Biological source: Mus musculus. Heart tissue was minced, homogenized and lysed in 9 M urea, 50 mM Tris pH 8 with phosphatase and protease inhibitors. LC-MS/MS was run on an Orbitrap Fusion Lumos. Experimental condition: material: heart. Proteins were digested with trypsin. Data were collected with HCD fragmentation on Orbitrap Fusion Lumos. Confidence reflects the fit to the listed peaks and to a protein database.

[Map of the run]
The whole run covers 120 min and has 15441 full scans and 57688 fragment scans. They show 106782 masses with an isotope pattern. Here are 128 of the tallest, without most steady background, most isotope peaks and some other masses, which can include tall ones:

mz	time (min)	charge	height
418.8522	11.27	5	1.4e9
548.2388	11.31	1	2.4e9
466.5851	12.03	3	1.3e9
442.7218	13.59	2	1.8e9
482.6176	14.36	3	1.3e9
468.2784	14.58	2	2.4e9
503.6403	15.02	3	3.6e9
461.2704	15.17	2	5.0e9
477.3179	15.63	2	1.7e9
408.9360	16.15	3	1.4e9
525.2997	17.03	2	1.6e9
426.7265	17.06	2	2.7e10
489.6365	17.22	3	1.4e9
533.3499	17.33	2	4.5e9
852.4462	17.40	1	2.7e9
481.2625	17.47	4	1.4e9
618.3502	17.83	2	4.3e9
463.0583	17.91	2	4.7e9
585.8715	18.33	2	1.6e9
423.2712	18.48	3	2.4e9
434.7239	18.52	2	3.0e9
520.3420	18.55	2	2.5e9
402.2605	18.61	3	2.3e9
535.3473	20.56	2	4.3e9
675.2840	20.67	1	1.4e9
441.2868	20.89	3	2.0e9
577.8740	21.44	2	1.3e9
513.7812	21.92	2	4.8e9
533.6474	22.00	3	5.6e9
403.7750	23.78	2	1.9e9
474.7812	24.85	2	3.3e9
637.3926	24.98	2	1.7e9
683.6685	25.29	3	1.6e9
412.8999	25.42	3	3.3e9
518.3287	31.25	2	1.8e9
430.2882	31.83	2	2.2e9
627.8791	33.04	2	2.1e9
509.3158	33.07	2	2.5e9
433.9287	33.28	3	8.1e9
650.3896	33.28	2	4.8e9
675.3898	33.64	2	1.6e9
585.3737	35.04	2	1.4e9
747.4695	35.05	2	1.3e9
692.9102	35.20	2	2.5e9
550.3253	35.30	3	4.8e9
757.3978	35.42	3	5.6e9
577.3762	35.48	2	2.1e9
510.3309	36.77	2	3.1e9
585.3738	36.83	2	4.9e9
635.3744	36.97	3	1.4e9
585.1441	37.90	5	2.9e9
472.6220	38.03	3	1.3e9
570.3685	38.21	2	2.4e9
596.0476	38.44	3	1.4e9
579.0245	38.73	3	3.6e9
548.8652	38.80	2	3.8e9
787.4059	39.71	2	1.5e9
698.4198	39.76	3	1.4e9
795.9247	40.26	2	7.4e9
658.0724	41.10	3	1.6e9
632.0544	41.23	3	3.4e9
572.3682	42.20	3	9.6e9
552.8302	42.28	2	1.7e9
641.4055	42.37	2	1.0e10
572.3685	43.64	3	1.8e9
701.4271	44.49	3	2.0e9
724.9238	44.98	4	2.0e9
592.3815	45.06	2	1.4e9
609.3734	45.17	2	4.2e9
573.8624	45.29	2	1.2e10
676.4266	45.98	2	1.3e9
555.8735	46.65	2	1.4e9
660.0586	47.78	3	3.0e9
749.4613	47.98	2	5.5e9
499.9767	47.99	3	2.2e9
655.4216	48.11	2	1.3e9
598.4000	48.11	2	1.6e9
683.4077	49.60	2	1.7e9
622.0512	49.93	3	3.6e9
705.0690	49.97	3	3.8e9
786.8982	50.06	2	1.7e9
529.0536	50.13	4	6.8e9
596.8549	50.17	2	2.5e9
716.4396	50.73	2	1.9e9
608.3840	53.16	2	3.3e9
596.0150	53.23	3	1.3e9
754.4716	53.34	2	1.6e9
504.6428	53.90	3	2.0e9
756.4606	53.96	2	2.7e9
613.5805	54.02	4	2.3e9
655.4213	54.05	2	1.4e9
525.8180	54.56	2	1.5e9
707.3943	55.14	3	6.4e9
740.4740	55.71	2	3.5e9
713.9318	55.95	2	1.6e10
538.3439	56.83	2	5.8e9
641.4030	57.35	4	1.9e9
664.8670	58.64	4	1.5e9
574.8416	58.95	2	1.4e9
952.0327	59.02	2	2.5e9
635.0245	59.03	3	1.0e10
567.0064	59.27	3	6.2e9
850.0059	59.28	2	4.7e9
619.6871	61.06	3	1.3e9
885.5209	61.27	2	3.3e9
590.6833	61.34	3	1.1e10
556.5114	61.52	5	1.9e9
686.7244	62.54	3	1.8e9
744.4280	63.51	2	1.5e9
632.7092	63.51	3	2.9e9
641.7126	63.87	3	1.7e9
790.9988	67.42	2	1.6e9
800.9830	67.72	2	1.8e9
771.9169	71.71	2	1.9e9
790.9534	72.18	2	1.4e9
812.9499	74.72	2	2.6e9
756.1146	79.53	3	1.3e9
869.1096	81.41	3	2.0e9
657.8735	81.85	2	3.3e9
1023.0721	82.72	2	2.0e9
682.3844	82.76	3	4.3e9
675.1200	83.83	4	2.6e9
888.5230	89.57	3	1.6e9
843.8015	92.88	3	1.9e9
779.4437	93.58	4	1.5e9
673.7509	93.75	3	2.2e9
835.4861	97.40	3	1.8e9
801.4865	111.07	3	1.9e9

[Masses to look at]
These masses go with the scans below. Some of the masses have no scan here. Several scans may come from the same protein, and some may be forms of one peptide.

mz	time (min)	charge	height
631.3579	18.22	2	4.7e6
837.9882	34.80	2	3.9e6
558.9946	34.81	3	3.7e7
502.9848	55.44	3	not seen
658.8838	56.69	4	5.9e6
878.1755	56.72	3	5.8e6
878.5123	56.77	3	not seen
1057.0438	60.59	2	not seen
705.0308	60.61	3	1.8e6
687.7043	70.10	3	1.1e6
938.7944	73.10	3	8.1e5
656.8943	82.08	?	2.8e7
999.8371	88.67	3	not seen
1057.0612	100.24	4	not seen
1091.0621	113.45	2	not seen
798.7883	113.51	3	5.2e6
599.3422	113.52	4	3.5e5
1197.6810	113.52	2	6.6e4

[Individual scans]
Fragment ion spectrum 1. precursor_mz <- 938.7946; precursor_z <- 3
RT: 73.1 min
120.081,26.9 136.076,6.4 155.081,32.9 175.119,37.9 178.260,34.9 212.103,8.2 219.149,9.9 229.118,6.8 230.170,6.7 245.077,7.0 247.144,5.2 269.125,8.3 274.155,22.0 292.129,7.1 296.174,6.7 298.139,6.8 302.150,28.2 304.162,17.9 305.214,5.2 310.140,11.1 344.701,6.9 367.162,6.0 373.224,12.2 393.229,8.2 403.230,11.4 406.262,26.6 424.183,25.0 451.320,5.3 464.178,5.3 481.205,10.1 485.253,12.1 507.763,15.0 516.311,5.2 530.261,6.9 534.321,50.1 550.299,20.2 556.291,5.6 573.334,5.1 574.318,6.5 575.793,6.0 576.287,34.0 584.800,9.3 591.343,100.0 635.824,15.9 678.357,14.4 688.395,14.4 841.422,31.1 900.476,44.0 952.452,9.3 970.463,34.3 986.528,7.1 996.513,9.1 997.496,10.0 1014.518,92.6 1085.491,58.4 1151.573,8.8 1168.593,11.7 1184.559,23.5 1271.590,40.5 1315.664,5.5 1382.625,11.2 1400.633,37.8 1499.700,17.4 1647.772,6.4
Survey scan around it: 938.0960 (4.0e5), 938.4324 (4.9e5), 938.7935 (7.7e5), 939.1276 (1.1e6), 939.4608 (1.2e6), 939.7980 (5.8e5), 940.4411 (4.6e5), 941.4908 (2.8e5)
Fragment assignments: y1 +R 175.119, y2 +E 304.162, y3 +V 403.230, y4 +F 550.299, y5 +Q 678.357, y6 +Y 841.422, y7 +E 970.463, y8 +D 1085.491, y9 +V 1184.559, y10 +S 1271.590, y11 +E 1400.633, y12 +V 1499.700, b1 +(tmtpro)-T 406.262, b2 +Q 534.321, b3 +G 591.343, b4 +P 688.395, b6 +PD 900.476, b7 +N 1014.518, b9 +PG 1168.593, b10 +F 1315.664, y7-H2O 952.452, y11-H2O 1382.625, b2-H2O 516.311, b3-H2O 573.334, b3-NH3 574.318, b7-H2O 996.513, b7-NH3 997.496, b9-NH3 1151.573, a7 986.528, int GP 155.081, int NP 212.103, int FV-CO 219.149, int VE 229.118, int DE 245.077, int FV 247.144, int NPG 269.125, int YQ 292.129, int PGF 302.150, int PPD 310.140, int GPPD 367.162, int PPDN 424.183, int PDNPG 481.205, int PGFVE 530.261, Imm-F 120.081, Imm-Y 136.076, intact tag 305.214
Sequences that fit:
#1 (tmtpro)-TQGPPDNPGFVESVDEYQFVER (99%)
Source protein: Large ribosomal subunit protein mL49 (Mrpl49, Q9CQ40)

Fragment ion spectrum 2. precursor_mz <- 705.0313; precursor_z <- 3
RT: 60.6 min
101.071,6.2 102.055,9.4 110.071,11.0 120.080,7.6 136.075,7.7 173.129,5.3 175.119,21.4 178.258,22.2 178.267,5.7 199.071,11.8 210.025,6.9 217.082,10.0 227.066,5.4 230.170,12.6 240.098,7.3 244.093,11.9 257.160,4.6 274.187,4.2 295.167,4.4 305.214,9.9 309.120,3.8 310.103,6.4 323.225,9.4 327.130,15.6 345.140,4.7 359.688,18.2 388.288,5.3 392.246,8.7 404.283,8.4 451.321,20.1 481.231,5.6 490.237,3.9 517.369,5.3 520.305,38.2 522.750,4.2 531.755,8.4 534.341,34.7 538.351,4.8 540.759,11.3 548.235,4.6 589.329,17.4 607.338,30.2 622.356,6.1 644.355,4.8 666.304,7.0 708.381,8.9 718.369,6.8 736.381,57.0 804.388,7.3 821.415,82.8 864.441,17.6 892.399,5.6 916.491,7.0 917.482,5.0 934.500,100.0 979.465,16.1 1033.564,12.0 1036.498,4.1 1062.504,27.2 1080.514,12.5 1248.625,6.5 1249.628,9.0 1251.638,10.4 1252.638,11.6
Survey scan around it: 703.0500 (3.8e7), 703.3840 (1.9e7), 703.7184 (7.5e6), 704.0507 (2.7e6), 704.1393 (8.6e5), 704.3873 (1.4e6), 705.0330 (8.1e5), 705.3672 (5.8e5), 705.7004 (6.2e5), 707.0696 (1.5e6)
Fragment assignments: y1 +R 175.119, y2 +V 274.187, y4 +FI 534.341, y7 +N(deam)GD 821.415, y8 +L 934.500, y9 +V 1033.564, b1 +(tmtpro)-S 392.246, b2 +Q 520.305, b3 +S 607.338, b4 +E 736.381, b5 +Q 864.441, b6 +D 979.465, b7 +T 1080.514, y2-NH3 257.160, y7-NH3 804.388, y8-H2O 916.491, b3-H2O 589.329, b4-H2O 718.369, b7-H2O 1062.504, a4 708.381, int SE-H2O 199.071, int SE 217.082, int QD 244.093, int QSE-H2O 327.130, int QSE 345.140, Imm-Q 101.071, Imm-E 102.055, Imm-F 120.080, intact tag 305.214
Sequences that fit:
#1 (tmtpro)-SQSEQDTVLN(deam)GDFIVR (75%)
Source protein: Inter alpha-trypsin inhibitor, heavy chain 4 (Itih4, A6X935), if the peptide is right

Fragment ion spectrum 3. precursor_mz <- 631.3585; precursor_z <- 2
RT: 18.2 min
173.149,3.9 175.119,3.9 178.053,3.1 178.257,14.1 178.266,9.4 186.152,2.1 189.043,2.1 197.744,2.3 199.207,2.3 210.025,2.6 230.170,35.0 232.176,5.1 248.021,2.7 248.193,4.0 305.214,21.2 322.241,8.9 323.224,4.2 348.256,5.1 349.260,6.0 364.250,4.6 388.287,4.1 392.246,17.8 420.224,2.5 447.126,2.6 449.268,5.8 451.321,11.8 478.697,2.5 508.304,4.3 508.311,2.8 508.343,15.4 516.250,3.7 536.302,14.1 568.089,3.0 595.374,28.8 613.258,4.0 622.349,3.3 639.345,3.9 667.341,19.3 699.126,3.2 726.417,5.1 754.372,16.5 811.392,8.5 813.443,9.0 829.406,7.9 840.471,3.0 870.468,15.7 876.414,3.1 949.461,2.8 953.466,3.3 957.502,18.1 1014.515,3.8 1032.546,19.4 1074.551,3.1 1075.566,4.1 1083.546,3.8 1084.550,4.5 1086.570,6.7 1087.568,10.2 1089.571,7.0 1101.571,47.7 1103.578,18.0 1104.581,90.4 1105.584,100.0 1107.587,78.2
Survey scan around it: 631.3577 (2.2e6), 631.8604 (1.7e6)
Fragment assignments: y1 +K(tmtpro) 451.321, y2 +G 508.343, y3 +S 595.374, y4 +M 726.417, y5 +S 813.443, y6 +G 870.468, b1 +(tmtpro)-S 392.246, b2 +G 449.268, b3 +S 536.302, b4 +M 667.341, b5 +S 754.372, b6 +G 811.392, a1 364.250, a3 508.304, a4 639.345, precursor-H2O^2 622.349, intact tag 305.214
Sequences that fit:
#1 (tmtpro)-SGSMSGK(tmtpro) (99%)
Source protein: Inter alpha-trypsin inhibitor, heavy chain 4 (Itih4, A6X935)

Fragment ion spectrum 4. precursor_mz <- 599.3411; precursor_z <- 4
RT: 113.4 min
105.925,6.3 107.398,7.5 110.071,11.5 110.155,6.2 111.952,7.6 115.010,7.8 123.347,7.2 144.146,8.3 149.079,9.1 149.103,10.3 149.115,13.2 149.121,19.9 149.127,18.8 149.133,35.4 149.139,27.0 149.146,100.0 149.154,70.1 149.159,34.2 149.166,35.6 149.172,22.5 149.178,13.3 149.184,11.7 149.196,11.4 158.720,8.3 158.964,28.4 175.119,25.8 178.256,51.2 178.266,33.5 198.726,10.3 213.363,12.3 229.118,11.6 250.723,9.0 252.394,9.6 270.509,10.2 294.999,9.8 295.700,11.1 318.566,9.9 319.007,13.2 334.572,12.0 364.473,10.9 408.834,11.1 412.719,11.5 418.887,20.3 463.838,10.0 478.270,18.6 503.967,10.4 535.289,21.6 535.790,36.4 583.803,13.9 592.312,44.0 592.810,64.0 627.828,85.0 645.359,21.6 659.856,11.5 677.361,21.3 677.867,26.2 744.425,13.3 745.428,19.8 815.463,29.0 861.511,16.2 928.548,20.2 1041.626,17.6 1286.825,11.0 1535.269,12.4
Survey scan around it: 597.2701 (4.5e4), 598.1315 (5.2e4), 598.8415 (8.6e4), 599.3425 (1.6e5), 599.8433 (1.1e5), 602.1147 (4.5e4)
Fragment assignments: y1 +R 175.119, y5 645.359, y6 +V 744.425, y7 +A 815.463, y8 +L 928.548, y9 +L 1041.626, b7^2 478.270, b8^2 +N 535.289, b9^2 +N 592.312, b10^2 +A 627.828, b11^2 +V 677.361, b6-H2O^2 412.719, b9-NH3^2 583.803, Imm-H 110.071, b9^2 iso1 592.810, b11^2 iso1 677.867
Sequences that fit:
#1 (tmtpro)-AHGGTNINNAVLLAVELLDR (99%)
Source protein: Inter alpha-trypsin inhibitor, heavy chain 4 (Itih4, A6X935)

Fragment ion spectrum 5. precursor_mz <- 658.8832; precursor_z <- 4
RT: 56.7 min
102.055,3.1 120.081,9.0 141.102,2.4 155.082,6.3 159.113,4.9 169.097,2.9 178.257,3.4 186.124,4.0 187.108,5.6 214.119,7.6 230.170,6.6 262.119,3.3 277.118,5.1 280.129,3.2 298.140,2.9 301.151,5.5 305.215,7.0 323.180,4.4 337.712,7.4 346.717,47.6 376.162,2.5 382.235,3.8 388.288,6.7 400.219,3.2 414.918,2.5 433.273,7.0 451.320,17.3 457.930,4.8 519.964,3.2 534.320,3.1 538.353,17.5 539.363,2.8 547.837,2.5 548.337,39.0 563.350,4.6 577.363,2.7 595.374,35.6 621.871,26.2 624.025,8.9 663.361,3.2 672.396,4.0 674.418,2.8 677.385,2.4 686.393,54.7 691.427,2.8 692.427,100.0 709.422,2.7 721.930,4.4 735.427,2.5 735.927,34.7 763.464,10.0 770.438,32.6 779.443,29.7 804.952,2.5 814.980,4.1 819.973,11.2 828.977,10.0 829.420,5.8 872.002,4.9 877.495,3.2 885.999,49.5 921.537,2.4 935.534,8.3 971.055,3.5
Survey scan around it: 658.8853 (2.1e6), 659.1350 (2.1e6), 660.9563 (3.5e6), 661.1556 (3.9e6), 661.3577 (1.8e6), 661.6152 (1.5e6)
Fragment assignments: y1 +K(tmtpro) 451.320, y2 +S 538.353, y3 +G 595.374, y4 +P 692.427, y4^2 346.717, y5 +A 763.464, y5^2 382.235, b1 +(tmtpro)-Q 433.273, b2 +T 534.320, b3 +E 663.361, b4^2 +K(tmtpro) 548.337, b5^2 +F 621.871, b6^2 +E 686.393, b7^2 +V 735.927, b8^2 +S 779.443, b9^2 +V 828.977, b10^2 +N 885.999, b11^2 +V 935.534, b12^2 +A 971.055, y3-H2O 577.363, y4-H2O 674.418, y4-H2O^2 337.712, b6-H2O^2 677.385, b8-H2O^2 770.438, b9-H2O^2 819.973, int AP-CO 141.102, int PG 155.082, int VS-CO 159.113, int AP 169.097, int VN-CO 186.124, int VS 187.108, int VN 214.119, int FE 277.118, int SVN 301.151, int VSVN 400.219, int EK(tmtpro)F 709.422, Imm-E 102.055, Imm-F 120.081, intact tag 305.215
Sequences that fit:
#1 (tmtpro)-QTEK(tmtpro)FEVSVNVAPGSK(tmtpro) (99%)
Source protein: Inter alpha-trypsin inhibitor, heavy chain 4 (Itih4, A6X935)

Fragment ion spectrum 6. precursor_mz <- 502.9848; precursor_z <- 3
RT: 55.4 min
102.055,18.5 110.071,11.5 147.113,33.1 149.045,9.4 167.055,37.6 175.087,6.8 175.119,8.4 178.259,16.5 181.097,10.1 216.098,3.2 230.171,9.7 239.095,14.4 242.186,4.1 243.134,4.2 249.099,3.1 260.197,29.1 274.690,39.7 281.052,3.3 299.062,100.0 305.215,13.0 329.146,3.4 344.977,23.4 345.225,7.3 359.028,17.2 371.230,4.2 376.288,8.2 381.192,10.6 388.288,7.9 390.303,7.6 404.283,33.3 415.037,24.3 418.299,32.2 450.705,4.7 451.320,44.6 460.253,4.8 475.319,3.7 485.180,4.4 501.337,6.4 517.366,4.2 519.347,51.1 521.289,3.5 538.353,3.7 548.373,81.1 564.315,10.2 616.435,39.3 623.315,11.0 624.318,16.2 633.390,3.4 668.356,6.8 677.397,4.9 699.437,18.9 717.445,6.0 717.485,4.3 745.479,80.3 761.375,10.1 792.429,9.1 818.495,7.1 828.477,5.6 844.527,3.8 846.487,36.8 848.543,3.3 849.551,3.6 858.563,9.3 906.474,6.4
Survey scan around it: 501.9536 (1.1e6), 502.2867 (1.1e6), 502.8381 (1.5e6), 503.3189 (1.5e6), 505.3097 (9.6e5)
Fragment assignments: y1 +K(tmtpro) 451.320, y2 +P 548.373, y2^2 274.690, b1 +(tmtpro)-I 418.299, b2 +T 519.347, b4 +PT 717.445, b5 +E 846.487, b2-H2O 501.337, b4-H2O 699.437, b5-H2O 828.477, a1 390.303, a5 818.495, Imm-E 102.055, intact tag 305.215
Sequences that fit:
#1 (tmtpro)-ITPTELPK(tmtpro) (99%)
Source protein: Intersectin-1 (Itsn1, Q9Z0R4)

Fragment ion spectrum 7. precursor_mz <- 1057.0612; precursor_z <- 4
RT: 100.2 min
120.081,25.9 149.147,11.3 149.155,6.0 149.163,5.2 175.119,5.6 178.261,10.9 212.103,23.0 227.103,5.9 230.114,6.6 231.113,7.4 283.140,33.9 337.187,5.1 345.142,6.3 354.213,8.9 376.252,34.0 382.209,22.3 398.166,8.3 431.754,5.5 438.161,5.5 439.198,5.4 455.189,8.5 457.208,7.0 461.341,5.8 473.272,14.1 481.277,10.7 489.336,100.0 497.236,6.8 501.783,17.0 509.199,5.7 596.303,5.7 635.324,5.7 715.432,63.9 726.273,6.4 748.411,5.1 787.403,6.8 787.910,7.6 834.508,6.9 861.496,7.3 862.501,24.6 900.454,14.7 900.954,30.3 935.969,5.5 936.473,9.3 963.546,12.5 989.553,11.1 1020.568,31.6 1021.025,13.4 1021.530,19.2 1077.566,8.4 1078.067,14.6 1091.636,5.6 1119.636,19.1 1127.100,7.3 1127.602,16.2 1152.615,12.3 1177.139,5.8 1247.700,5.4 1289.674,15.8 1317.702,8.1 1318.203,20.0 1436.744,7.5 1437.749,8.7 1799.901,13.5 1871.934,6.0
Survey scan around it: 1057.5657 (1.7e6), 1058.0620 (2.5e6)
Fragment assignments: y1 +R 175.119, y5 635.324, y6 +L 748.411, y7 +L 861.496, y8 +Q 989.553, y9 +Y 1152.615, y10 +H 1289.674, y11 +F 1436.744, y12^2 +H 787.403, y14 +PE 1799.901, y14^2 900.454, y15^2 +A 935.969, y17^2 +GL 1021.025, y18^2 +I 1077.566, y19^2 +V 1127.100, y23^2 1317.702, b1 +(tmtpro)-A 376.252, b2 +L 489.336, b4 +PE 715.432, b5 +F 862.501, b6 +T 963.546, b7 +G 1020.568, b8 +V 1119.636, b9 +Q 1247.700, a2 461.341, a5 834.508, a8 1091.636, int PN 212.103, int PE 227.103, int QT 230.114, int PNA 283.140, int TQD 345.142, int PNAV 382.209, int DPNA 398.166, int QDPN 455.189, int PNAVV 481.277, Imm-F 120.081, y12^2 iso1 787.910, y14^2 iso1 900.954, y15^2 iso1 936.473, y17^2 iso1 1021.530, y18^2 iso1 1078.067, y19^2 iso1 1127.602, y23^2 iso1 1318.203, y11 iso1 1437.749
Sequences that fit:
#1 (tmtpro)-ALPEFTGVQTQDPNAVVIGLAPEHFHYQLLNQAFR (99%)
Source protein: Haloacid dehalogenase-like hydrolase domain-containing protein 2 (Hdhd2, Q3UGR5)

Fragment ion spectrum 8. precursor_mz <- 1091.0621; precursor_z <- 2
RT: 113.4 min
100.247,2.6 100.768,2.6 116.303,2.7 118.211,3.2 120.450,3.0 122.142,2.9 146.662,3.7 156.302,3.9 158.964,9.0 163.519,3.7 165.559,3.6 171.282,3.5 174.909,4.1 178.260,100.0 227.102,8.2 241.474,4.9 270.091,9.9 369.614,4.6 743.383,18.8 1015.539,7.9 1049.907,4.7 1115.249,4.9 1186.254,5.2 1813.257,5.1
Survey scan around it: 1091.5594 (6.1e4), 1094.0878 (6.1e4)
Fragment assignments: -
Sequences that fit: unknown

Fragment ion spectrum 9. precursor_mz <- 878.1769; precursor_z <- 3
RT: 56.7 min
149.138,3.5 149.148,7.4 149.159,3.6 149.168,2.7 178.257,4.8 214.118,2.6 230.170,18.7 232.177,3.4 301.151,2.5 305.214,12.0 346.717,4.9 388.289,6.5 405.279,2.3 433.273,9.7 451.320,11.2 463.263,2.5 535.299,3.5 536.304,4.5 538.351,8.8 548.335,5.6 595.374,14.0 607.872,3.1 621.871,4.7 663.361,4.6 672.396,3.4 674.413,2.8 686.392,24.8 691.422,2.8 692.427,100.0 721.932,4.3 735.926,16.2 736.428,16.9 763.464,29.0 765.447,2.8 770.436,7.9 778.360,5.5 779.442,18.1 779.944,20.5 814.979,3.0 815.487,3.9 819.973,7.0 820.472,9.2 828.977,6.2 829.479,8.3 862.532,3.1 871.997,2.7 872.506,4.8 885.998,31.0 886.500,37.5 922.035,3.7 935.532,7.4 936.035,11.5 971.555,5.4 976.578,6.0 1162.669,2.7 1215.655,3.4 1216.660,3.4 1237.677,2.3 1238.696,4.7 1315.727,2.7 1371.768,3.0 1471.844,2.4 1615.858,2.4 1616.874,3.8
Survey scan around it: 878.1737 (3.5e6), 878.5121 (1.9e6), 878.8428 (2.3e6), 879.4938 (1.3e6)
Same neutral mass as scan 5, at another charge and at about the same time. The peaks in common include that scan's b10^2, b11^2, y1, y2, y3, y4, y4^2 and y5.
Fragment assignments: y1 +K(tmtpro) 451.320, y2 +S 538.351, y3 +G 595.374, y4 +P 692.427, y4^2 346.717, y5 +A 763.464, y6 +V 862.532, y7 +N 976.578, y9 +SV 1162.669, b1 +(tmtpro)-Q 433.273, b3 +TE 663.361, b4^2 +K(tmtpro) 548.335, b5^2 +F 621.871, b6 +E 1371.768, b6^2 686.392, b7^2 +V 735.926, b8^2 +S 779.442, b9^2 +V 828.977, b10^2 +N 885.998, b11^2 +V 935.532, y4-H2O 674.413, b8-H2O^2 770.436, b9-H2O^2 819.973, a1 405.279, precursor-NH3^3 872.506, int VN 214.118, int SVN 301.151, intact tag 305.214, b7^2 iso1 736.428, b8^2 iso1 779.944, b9-H2O^2 iso1 820.472, b9^2 iso1 829.479, b10^2 iso1 886.500, b11^2 iso1 936.035
Sequences that fit:
#1 (tmtpro)-QTEK(tmtpro)FEVSVNVAPGSK(tmtpro) (99%)
Source protein: Inter alpha-trypsin inhibitor, heavy chain 4 (Itih4, A6X935)

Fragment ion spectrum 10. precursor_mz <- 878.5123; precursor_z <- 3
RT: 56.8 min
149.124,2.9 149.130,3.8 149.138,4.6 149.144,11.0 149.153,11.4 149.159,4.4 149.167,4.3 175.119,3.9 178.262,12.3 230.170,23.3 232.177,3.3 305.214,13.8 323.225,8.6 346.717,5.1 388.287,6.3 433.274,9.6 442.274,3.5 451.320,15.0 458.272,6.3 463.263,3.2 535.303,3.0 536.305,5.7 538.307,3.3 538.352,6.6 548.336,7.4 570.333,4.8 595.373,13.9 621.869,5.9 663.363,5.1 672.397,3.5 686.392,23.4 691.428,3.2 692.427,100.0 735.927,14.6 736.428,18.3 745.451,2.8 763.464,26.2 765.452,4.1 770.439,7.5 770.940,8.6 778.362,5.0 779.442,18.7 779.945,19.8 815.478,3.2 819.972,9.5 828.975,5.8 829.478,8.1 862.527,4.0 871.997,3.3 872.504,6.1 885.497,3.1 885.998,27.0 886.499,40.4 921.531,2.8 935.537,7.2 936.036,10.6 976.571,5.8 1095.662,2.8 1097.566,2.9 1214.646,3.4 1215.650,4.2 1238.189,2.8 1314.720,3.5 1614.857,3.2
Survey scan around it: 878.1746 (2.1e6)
Fragment assignments: y1 +K(tmtpro) 451.320, y2 +S 538.352, y3 +G 595.373, y4 +P 692.427, y4^2 346.717, y5 +A 763.464, y6 +V 862.527, y7 +N 976.571, b1 +(tmtpro)-Q 433.274, b3 +TE 663.363, b4 +K(tmtpro) 1095.662, b4^2 548.336, b5^2 +F 621.869, b6^2 +E 686.392, b7^2 +V 735.927, b8^2 +S 779.442, b9^2 +V 828.975, b10^2 +N 885.998, b11^2 +V 935.537, y5-H2O 745.451, b8-H2O^2 770.439, b9-H2O^2 819.972, precursor-NH3^3 872.504, intact tag 305.214, b7^2 iso1 736.428, b8-H2O^2 iso1 770.940, b8^2 iso1 779.945, b9^2 iso1 829.478, b10^2 iso1 886.499, b11^2 iso1 936.036
Sequences that fit:
#1 (tmtpro)-QTEK(tmtpro)FEVSVNVAPGSK(tmtpro) isolated at M+1 (99%)
Source protein: Inter alpha-trypsin inhibitor, heavy chain 4 (Itih4, A6X935)

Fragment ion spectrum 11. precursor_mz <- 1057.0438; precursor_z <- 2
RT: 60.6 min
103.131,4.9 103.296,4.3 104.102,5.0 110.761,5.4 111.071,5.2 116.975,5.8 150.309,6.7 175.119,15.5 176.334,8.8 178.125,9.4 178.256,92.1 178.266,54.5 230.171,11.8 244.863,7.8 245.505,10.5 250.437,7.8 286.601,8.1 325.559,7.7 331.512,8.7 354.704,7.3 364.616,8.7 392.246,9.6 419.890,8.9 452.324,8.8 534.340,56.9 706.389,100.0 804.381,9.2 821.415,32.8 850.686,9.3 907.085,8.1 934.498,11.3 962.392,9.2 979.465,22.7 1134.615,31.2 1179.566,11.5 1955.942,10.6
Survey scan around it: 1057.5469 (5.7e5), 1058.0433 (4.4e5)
Fragment assignments: y1 +R 175.119, y4 +FIV 534.340, y6 +GD 706.389, y7 +N(deam) 821.415, y8 +L 934.498, y10 +TV 1134.615, b1 +(tmtpro)-S 392.246, b6 979.465, y7-NH3 804.381
Sequences that fit:
#1 (tmtpro)-SQSEQDTVLN(deam)GDFIVR (90%)
Source protein: Inter alpha-trypsin inhibitor, heavy chain 4 (Itih4, A6X935)

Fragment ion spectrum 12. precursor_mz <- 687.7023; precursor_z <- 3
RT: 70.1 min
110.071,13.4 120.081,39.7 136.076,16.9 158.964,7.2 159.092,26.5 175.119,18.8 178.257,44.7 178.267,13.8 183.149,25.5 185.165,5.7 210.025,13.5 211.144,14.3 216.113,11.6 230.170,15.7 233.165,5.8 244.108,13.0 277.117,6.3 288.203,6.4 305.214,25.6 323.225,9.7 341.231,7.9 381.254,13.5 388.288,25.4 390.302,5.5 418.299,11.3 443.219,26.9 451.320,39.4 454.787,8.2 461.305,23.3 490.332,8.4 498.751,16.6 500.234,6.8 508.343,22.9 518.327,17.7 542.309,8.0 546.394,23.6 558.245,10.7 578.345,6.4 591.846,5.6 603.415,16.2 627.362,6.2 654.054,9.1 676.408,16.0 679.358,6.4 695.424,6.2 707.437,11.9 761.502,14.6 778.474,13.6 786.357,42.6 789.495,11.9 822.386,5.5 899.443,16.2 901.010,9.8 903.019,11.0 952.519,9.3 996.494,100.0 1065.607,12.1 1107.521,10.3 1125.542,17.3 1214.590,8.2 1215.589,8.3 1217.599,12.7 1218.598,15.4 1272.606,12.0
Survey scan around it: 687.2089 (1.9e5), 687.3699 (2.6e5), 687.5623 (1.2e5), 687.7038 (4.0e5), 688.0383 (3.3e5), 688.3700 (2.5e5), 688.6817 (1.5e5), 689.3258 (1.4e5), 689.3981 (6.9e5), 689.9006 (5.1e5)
Fragment assignments: y1 +R 175.119, y3 +MH 443.219, y4 +D 558.245, y6 +VE 786.357, y7 +I 899.443, y8 +P 996.494, y8^2 498.751, y9 +E 1125.542, y10 +F 1272.606, b2 +LK(tmtpro) 546.394, b3 +G 603.415, b4 +W 789.495, b6 +FE 1065.607, y9-H2O 1107.521, a4 761.502, int PI-CO 183.149, int PI 211.144, int GW-CO 216.113, int GW 244.108, int FE 277.117, int K(tmtpro)G 490.332, int K(tmtpro)GW 676.408, Imm-H 110.071, Imm-F 120.081, Imm-W 159.092, intact tag 305.214
Sequences that fit:
#1 LK(tmtpro)GWFEPIVEDMHR (99%)
Source protein: Apolipoprotein E (Apoe, P08226)

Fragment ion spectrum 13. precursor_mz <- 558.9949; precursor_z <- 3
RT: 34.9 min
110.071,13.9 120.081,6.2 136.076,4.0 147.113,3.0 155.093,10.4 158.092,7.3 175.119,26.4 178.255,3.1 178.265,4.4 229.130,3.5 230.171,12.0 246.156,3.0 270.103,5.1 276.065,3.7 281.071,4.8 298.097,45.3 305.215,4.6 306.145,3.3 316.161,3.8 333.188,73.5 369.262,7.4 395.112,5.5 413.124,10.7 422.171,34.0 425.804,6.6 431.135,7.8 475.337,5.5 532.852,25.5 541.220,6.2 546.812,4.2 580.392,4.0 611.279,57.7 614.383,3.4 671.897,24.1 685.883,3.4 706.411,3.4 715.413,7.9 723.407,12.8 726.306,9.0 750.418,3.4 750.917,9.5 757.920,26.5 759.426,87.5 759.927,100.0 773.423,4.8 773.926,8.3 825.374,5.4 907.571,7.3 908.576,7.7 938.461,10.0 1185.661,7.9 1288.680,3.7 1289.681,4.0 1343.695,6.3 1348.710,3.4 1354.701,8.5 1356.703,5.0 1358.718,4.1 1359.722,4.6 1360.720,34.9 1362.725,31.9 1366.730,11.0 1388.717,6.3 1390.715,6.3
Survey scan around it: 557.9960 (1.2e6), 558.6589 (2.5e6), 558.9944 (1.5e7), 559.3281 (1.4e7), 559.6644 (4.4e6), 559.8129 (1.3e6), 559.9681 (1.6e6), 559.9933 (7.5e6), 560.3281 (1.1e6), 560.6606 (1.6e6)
Fragment assignments: y1 +R 175.119, y2 +A 246.156, y3 +S 333.188, y5 +YD 611.279, y5^2 306.145, y6 +D 726.306, y7 +V 825.374, y8 +L 938.461, b1^2 +(tmtpro)-K(tmtpro) 369.262, b2^2 +L 425.804, b3^2 +V 475.337, b4^2 +D 532.852, b5^2 +Y 614.383, b6^2 +D 671.897, b7^2 +S 715.413, y1-NH3 158.092, y2-NH3 229.130, y3-NH3 316.161, b7-H2O^2 706.411, Imm-Y 136.076, intact tag 305.215
Sequences that fit:
#1 (tmtpro)-K(tmtpro)LVDYDSAR (99%)
Source protein: Myc box-dependent-interacting protein 1 (Bin1, O08539) (or a close relative)

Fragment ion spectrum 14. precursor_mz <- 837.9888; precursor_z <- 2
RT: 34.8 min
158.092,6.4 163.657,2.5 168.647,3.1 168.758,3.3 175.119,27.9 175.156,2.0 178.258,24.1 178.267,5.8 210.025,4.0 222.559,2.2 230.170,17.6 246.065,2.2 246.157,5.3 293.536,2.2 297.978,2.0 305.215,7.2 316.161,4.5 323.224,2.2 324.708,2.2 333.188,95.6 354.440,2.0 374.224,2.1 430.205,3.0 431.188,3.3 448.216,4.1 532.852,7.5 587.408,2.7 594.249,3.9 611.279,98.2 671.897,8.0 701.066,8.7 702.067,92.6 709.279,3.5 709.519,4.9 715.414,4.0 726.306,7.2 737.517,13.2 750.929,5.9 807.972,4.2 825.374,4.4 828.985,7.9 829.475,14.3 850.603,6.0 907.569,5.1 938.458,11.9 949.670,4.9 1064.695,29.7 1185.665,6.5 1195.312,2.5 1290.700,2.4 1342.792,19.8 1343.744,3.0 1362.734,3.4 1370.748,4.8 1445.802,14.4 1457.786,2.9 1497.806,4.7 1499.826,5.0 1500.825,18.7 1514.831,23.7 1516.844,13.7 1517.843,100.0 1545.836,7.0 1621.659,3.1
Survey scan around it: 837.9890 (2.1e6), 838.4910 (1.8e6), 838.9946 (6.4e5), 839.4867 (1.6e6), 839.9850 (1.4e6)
Same neutral mass as scan 13, in a different charge state and at about the same time. Shared peaks include scan 13's b7^2, y1, y2, y3, y5, y6, y7 and y8.
Fragment assignments: y1 +R 175.119, y2 +A 246.157, y3 +S 333.188, y4 +D 448.216, y5 +Y 611.279, y6 +D 726.306, y7 +V 825.374, y8 +L 938.458, b1 +(tmtpro)-K(tmtpro) 737.517, b2 +L 850.603, b3 +V 949.670, b4 +D 1064.695, b4^2 532.852, b6 +YD 1342.792, b6^2 671.897, b7^2 +S 715.414, b8^2 +A 750.929, y1-NH3 158.092, y3-NH3 316.161, y4-H2O 430.205, y4-NH3 431.188, y5-NH3 594.249, y6-NH3 709.279, a1 709.519, precursor-H2O^2 828.985, precursor-NH3^2 829.475, intact tag 305.215
Sequences that fit:
#1 (tmtpro)-K(tmtpro)LVDYDSAR (99%)
Source protein: Myc box-dependent-interacting protein 1 (Bin1, O08539) (or a close relative)

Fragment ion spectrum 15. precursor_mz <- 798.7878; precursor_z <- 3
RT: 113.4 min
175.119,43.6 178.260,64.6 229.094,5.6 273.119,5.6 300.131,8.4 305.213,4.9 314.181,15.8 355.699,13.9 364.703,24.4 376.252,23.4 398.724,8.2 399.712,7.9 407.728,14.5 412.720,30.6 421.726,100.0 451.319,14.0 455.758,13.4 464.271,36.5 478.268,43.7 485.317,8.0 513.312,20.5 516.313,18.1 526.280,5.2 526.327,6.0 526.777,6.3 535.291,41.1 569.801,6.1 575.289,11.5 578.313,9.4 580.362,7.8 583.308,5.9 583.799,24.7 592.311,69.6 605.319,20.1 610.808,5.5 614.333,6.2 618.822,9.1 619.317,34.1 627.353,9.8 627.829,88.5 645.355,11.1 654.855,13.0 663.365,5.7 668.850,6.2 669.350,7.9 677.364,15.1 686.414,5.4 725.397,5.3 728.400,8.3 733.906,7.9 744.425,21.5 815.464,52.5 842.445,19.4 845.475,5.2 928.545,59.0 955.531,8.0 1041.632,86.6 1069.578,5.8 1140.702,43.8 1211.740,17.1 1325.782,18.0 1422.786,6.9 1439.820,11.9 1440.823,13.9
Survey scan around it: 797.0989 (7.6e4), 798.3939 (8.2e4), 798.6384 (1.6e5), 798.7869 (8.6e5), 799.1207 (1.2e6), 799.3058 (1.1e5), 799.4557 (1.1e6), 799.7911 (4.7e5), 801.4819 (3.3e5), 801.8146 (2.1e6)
The same neutral mass as scan 4, at another charge and at about the same time. Recurring here: that scan's b10^2, b11^2, y1, y5, y6, y7, y8 and y9.
Fragment assignments: y1 +R 175.119, y4 +LLD 516.313, y5 +E 645.355, y6 +V 744.425, y7 +A 815.464, y8 +L 928.545, y9 +L 1041.632, y10 +V 1140.702, y11 +A 1211.740, y12 +N 1325.782, y13 +N 1439.820, b1 +(tmtpro)-A 376.252, b2 +H 513.312, b4 +GG 627.353, b4^2 314.181, b5 +T 728.400, b5^2 364.703, b6 +N 842.445, b6^2 421.726, b7 +I 955.531, b7^2 478.268, b8 +N 1069.578, b8^2 535.291, b9^2 +N 592.311, b10^2 +A 627.829, b11^2 +V 677.364, b12^2 +L 733.906, y2-NH3 273.119, y13-NH3 1422.786, b5-H2O^2 355.699, b6-H2O^2 412.720, b8-H2O^2 526.280, b8-NH3^2 526.777, b9-H2O^2 583.308, b9-NH3^2 583.799, b10-H2O^2 618.822, b10-NH3^2 619.317, b11-NH3^2 668.850, b12-NH3^2 725.397, a2 485.317, int NN 229.094, int NNA 300.131, intact tag 305.213, b11-NH3^2 iso1 669.350, y13 iso1 1440.823
Sequences that fit:
#1 (tmtpro)-AHGGTNINNAVLLAVELLDR (99%)
Source protein: Inter alpha-trypsin inhibitor, heavy chain 4 (Itih4, A6X935)

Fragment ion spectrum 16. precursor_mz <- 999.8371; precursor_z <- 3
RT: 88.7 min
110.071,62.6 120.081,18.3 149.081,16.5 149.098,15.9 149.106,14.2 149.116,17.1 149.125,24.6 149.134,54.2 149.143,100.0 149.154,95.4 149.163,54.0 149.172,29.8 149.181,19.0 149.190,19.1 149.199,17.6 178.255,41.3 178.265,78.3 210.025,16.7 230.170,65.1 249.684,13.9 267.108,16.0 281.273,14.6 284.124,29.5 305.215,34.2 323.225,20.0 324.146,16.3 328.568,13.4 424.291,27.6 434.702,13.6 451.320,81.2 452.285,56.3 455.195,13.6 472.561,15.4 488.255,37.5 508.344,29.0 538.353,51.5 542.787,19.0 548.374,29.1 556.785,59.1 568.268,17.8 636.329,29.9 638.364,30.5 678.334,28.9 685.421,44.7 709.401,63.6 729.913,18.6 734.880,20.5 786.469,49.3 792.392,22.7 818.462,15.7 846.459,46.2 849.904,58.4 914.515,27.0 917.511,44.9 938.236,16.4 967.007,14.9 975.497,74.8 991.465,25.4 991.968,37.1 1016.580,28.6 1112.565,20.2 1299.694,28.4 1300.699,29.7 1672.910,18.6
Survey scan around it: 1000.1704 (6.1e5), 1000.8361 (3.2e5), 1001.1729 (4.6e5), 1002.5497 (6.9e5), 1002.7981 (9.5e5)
Fragment assignments: y1 +K(tmtpro) 451.320, y2 +S 538.353, y3 +F 685.421, y4 +T 786.469, y5 +M 917.511, y6 +V 1016.580, y9 +PAD 1299.694, b1 +(tmtpro)-F 452.285, b2 +W 638.364, b3 +A 709.401, b4 +H 846.459, b5 +E 975.497, b5^2 488.255, b6 +H 1112.565, b6^2 556.785, b8^2 +WG 678.334, b9^2 +L 734.880, b10^2 +D 792.392, b11^2 +D 849.904, b14^2 +PAD 991.465, a1 424.291, a4 818.462, int HE 267.108, int DPA 284.124, int HW 324.146, Imm-H 110.071, Imm-F 120.081, intact tag 305.215, b14^2 iso1 991.968, y9 iso1 1300.699
Sequences that fit:
#1 (tmtpro)-FWAHEHWGLDDPADVMTFSK(tmtpro) (99%)
Source protein: 4-aminobutyrate aminotransferase, mitochondrial (Abat, P61922)

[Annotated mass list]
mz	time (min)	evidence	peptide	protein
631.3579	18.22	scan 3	(tmtpro)-SGSMSGK(tmtpro)	Itih4
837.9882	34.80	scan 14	(tmtpro)-K(tmtpro)LVDYDSAR	Bin1 (or a close relative)
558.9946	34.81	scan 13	(tmtpro)-K(tmtpro)LVDYDSAR	Bin1 (or a close relative)
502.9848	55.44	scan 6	(tmtpro)-ITPTELPK(tmtpro)	Itsn1
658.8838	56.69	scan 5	(tmtpro)-QTEK(tmtpro)FEVSVNVAPGSK(tmtpro)	Itih4
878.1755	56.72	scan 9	(tmtpro)-QTEK(tmtpro)FEVSVNVAPGSK(tmtpro)	Itih4
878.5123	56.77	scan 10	(tmtpro)-QTEK(tmtpro)FEVSVNVAPGSK(tmtpro) isolated at M+1	Itih4
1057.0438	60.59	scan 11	(tmtpro)-SQSEQDTVLN(deam)GDFIVR	Itih4
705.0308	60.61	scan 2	(tmtpro)-SQSEQDTVLN(deam)GDFIVR (uncertain)	Itih4, if the peptide is right
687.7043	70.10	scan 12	LK(tmtpro)GWFEPIVEDMHR	Apoe
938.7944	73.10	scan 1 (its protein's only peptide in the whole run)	(tmtpro)-TQGPPDNPGFVESVDEYQFVER	Mrpl49 (rests on one peptide)
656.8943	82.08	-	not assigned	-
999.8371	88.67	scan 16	(tmtpro)-FWAHEHWGLDDPADVMTFSK(tmtpro)	Abat
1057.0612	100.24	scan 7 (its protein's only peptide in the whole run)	(tmtpro)-ALPEFTGVQTQDPNAVVIGLAPEHFHYQLLNQAFR	Hdhd2 (rests on one peptide)
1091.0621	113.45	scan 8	not assigned	-
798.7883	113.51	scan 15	(tmtpro)-AHGGTNINNAVLLAVELLDR	Itih4
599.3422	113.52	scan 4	(tmtpro)-AHGGTNINNAVLLAVELLDR	Itih4
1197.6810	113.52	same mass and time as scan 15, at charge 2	(tmtpro)-AHGGTNINNAVLLAVELLDR	Itih4

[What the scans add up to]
- Scans 3, 4, 5, 9, 10, 11 and 15: 4 peptides of Inter alpha-trypsin inhibitor, heavy chain 4 (Itih4, A6X935). These scans cover residues 124-139, 225-240, 282-288 and 346-365 of its 942 residues. Scan 2 may belong here too.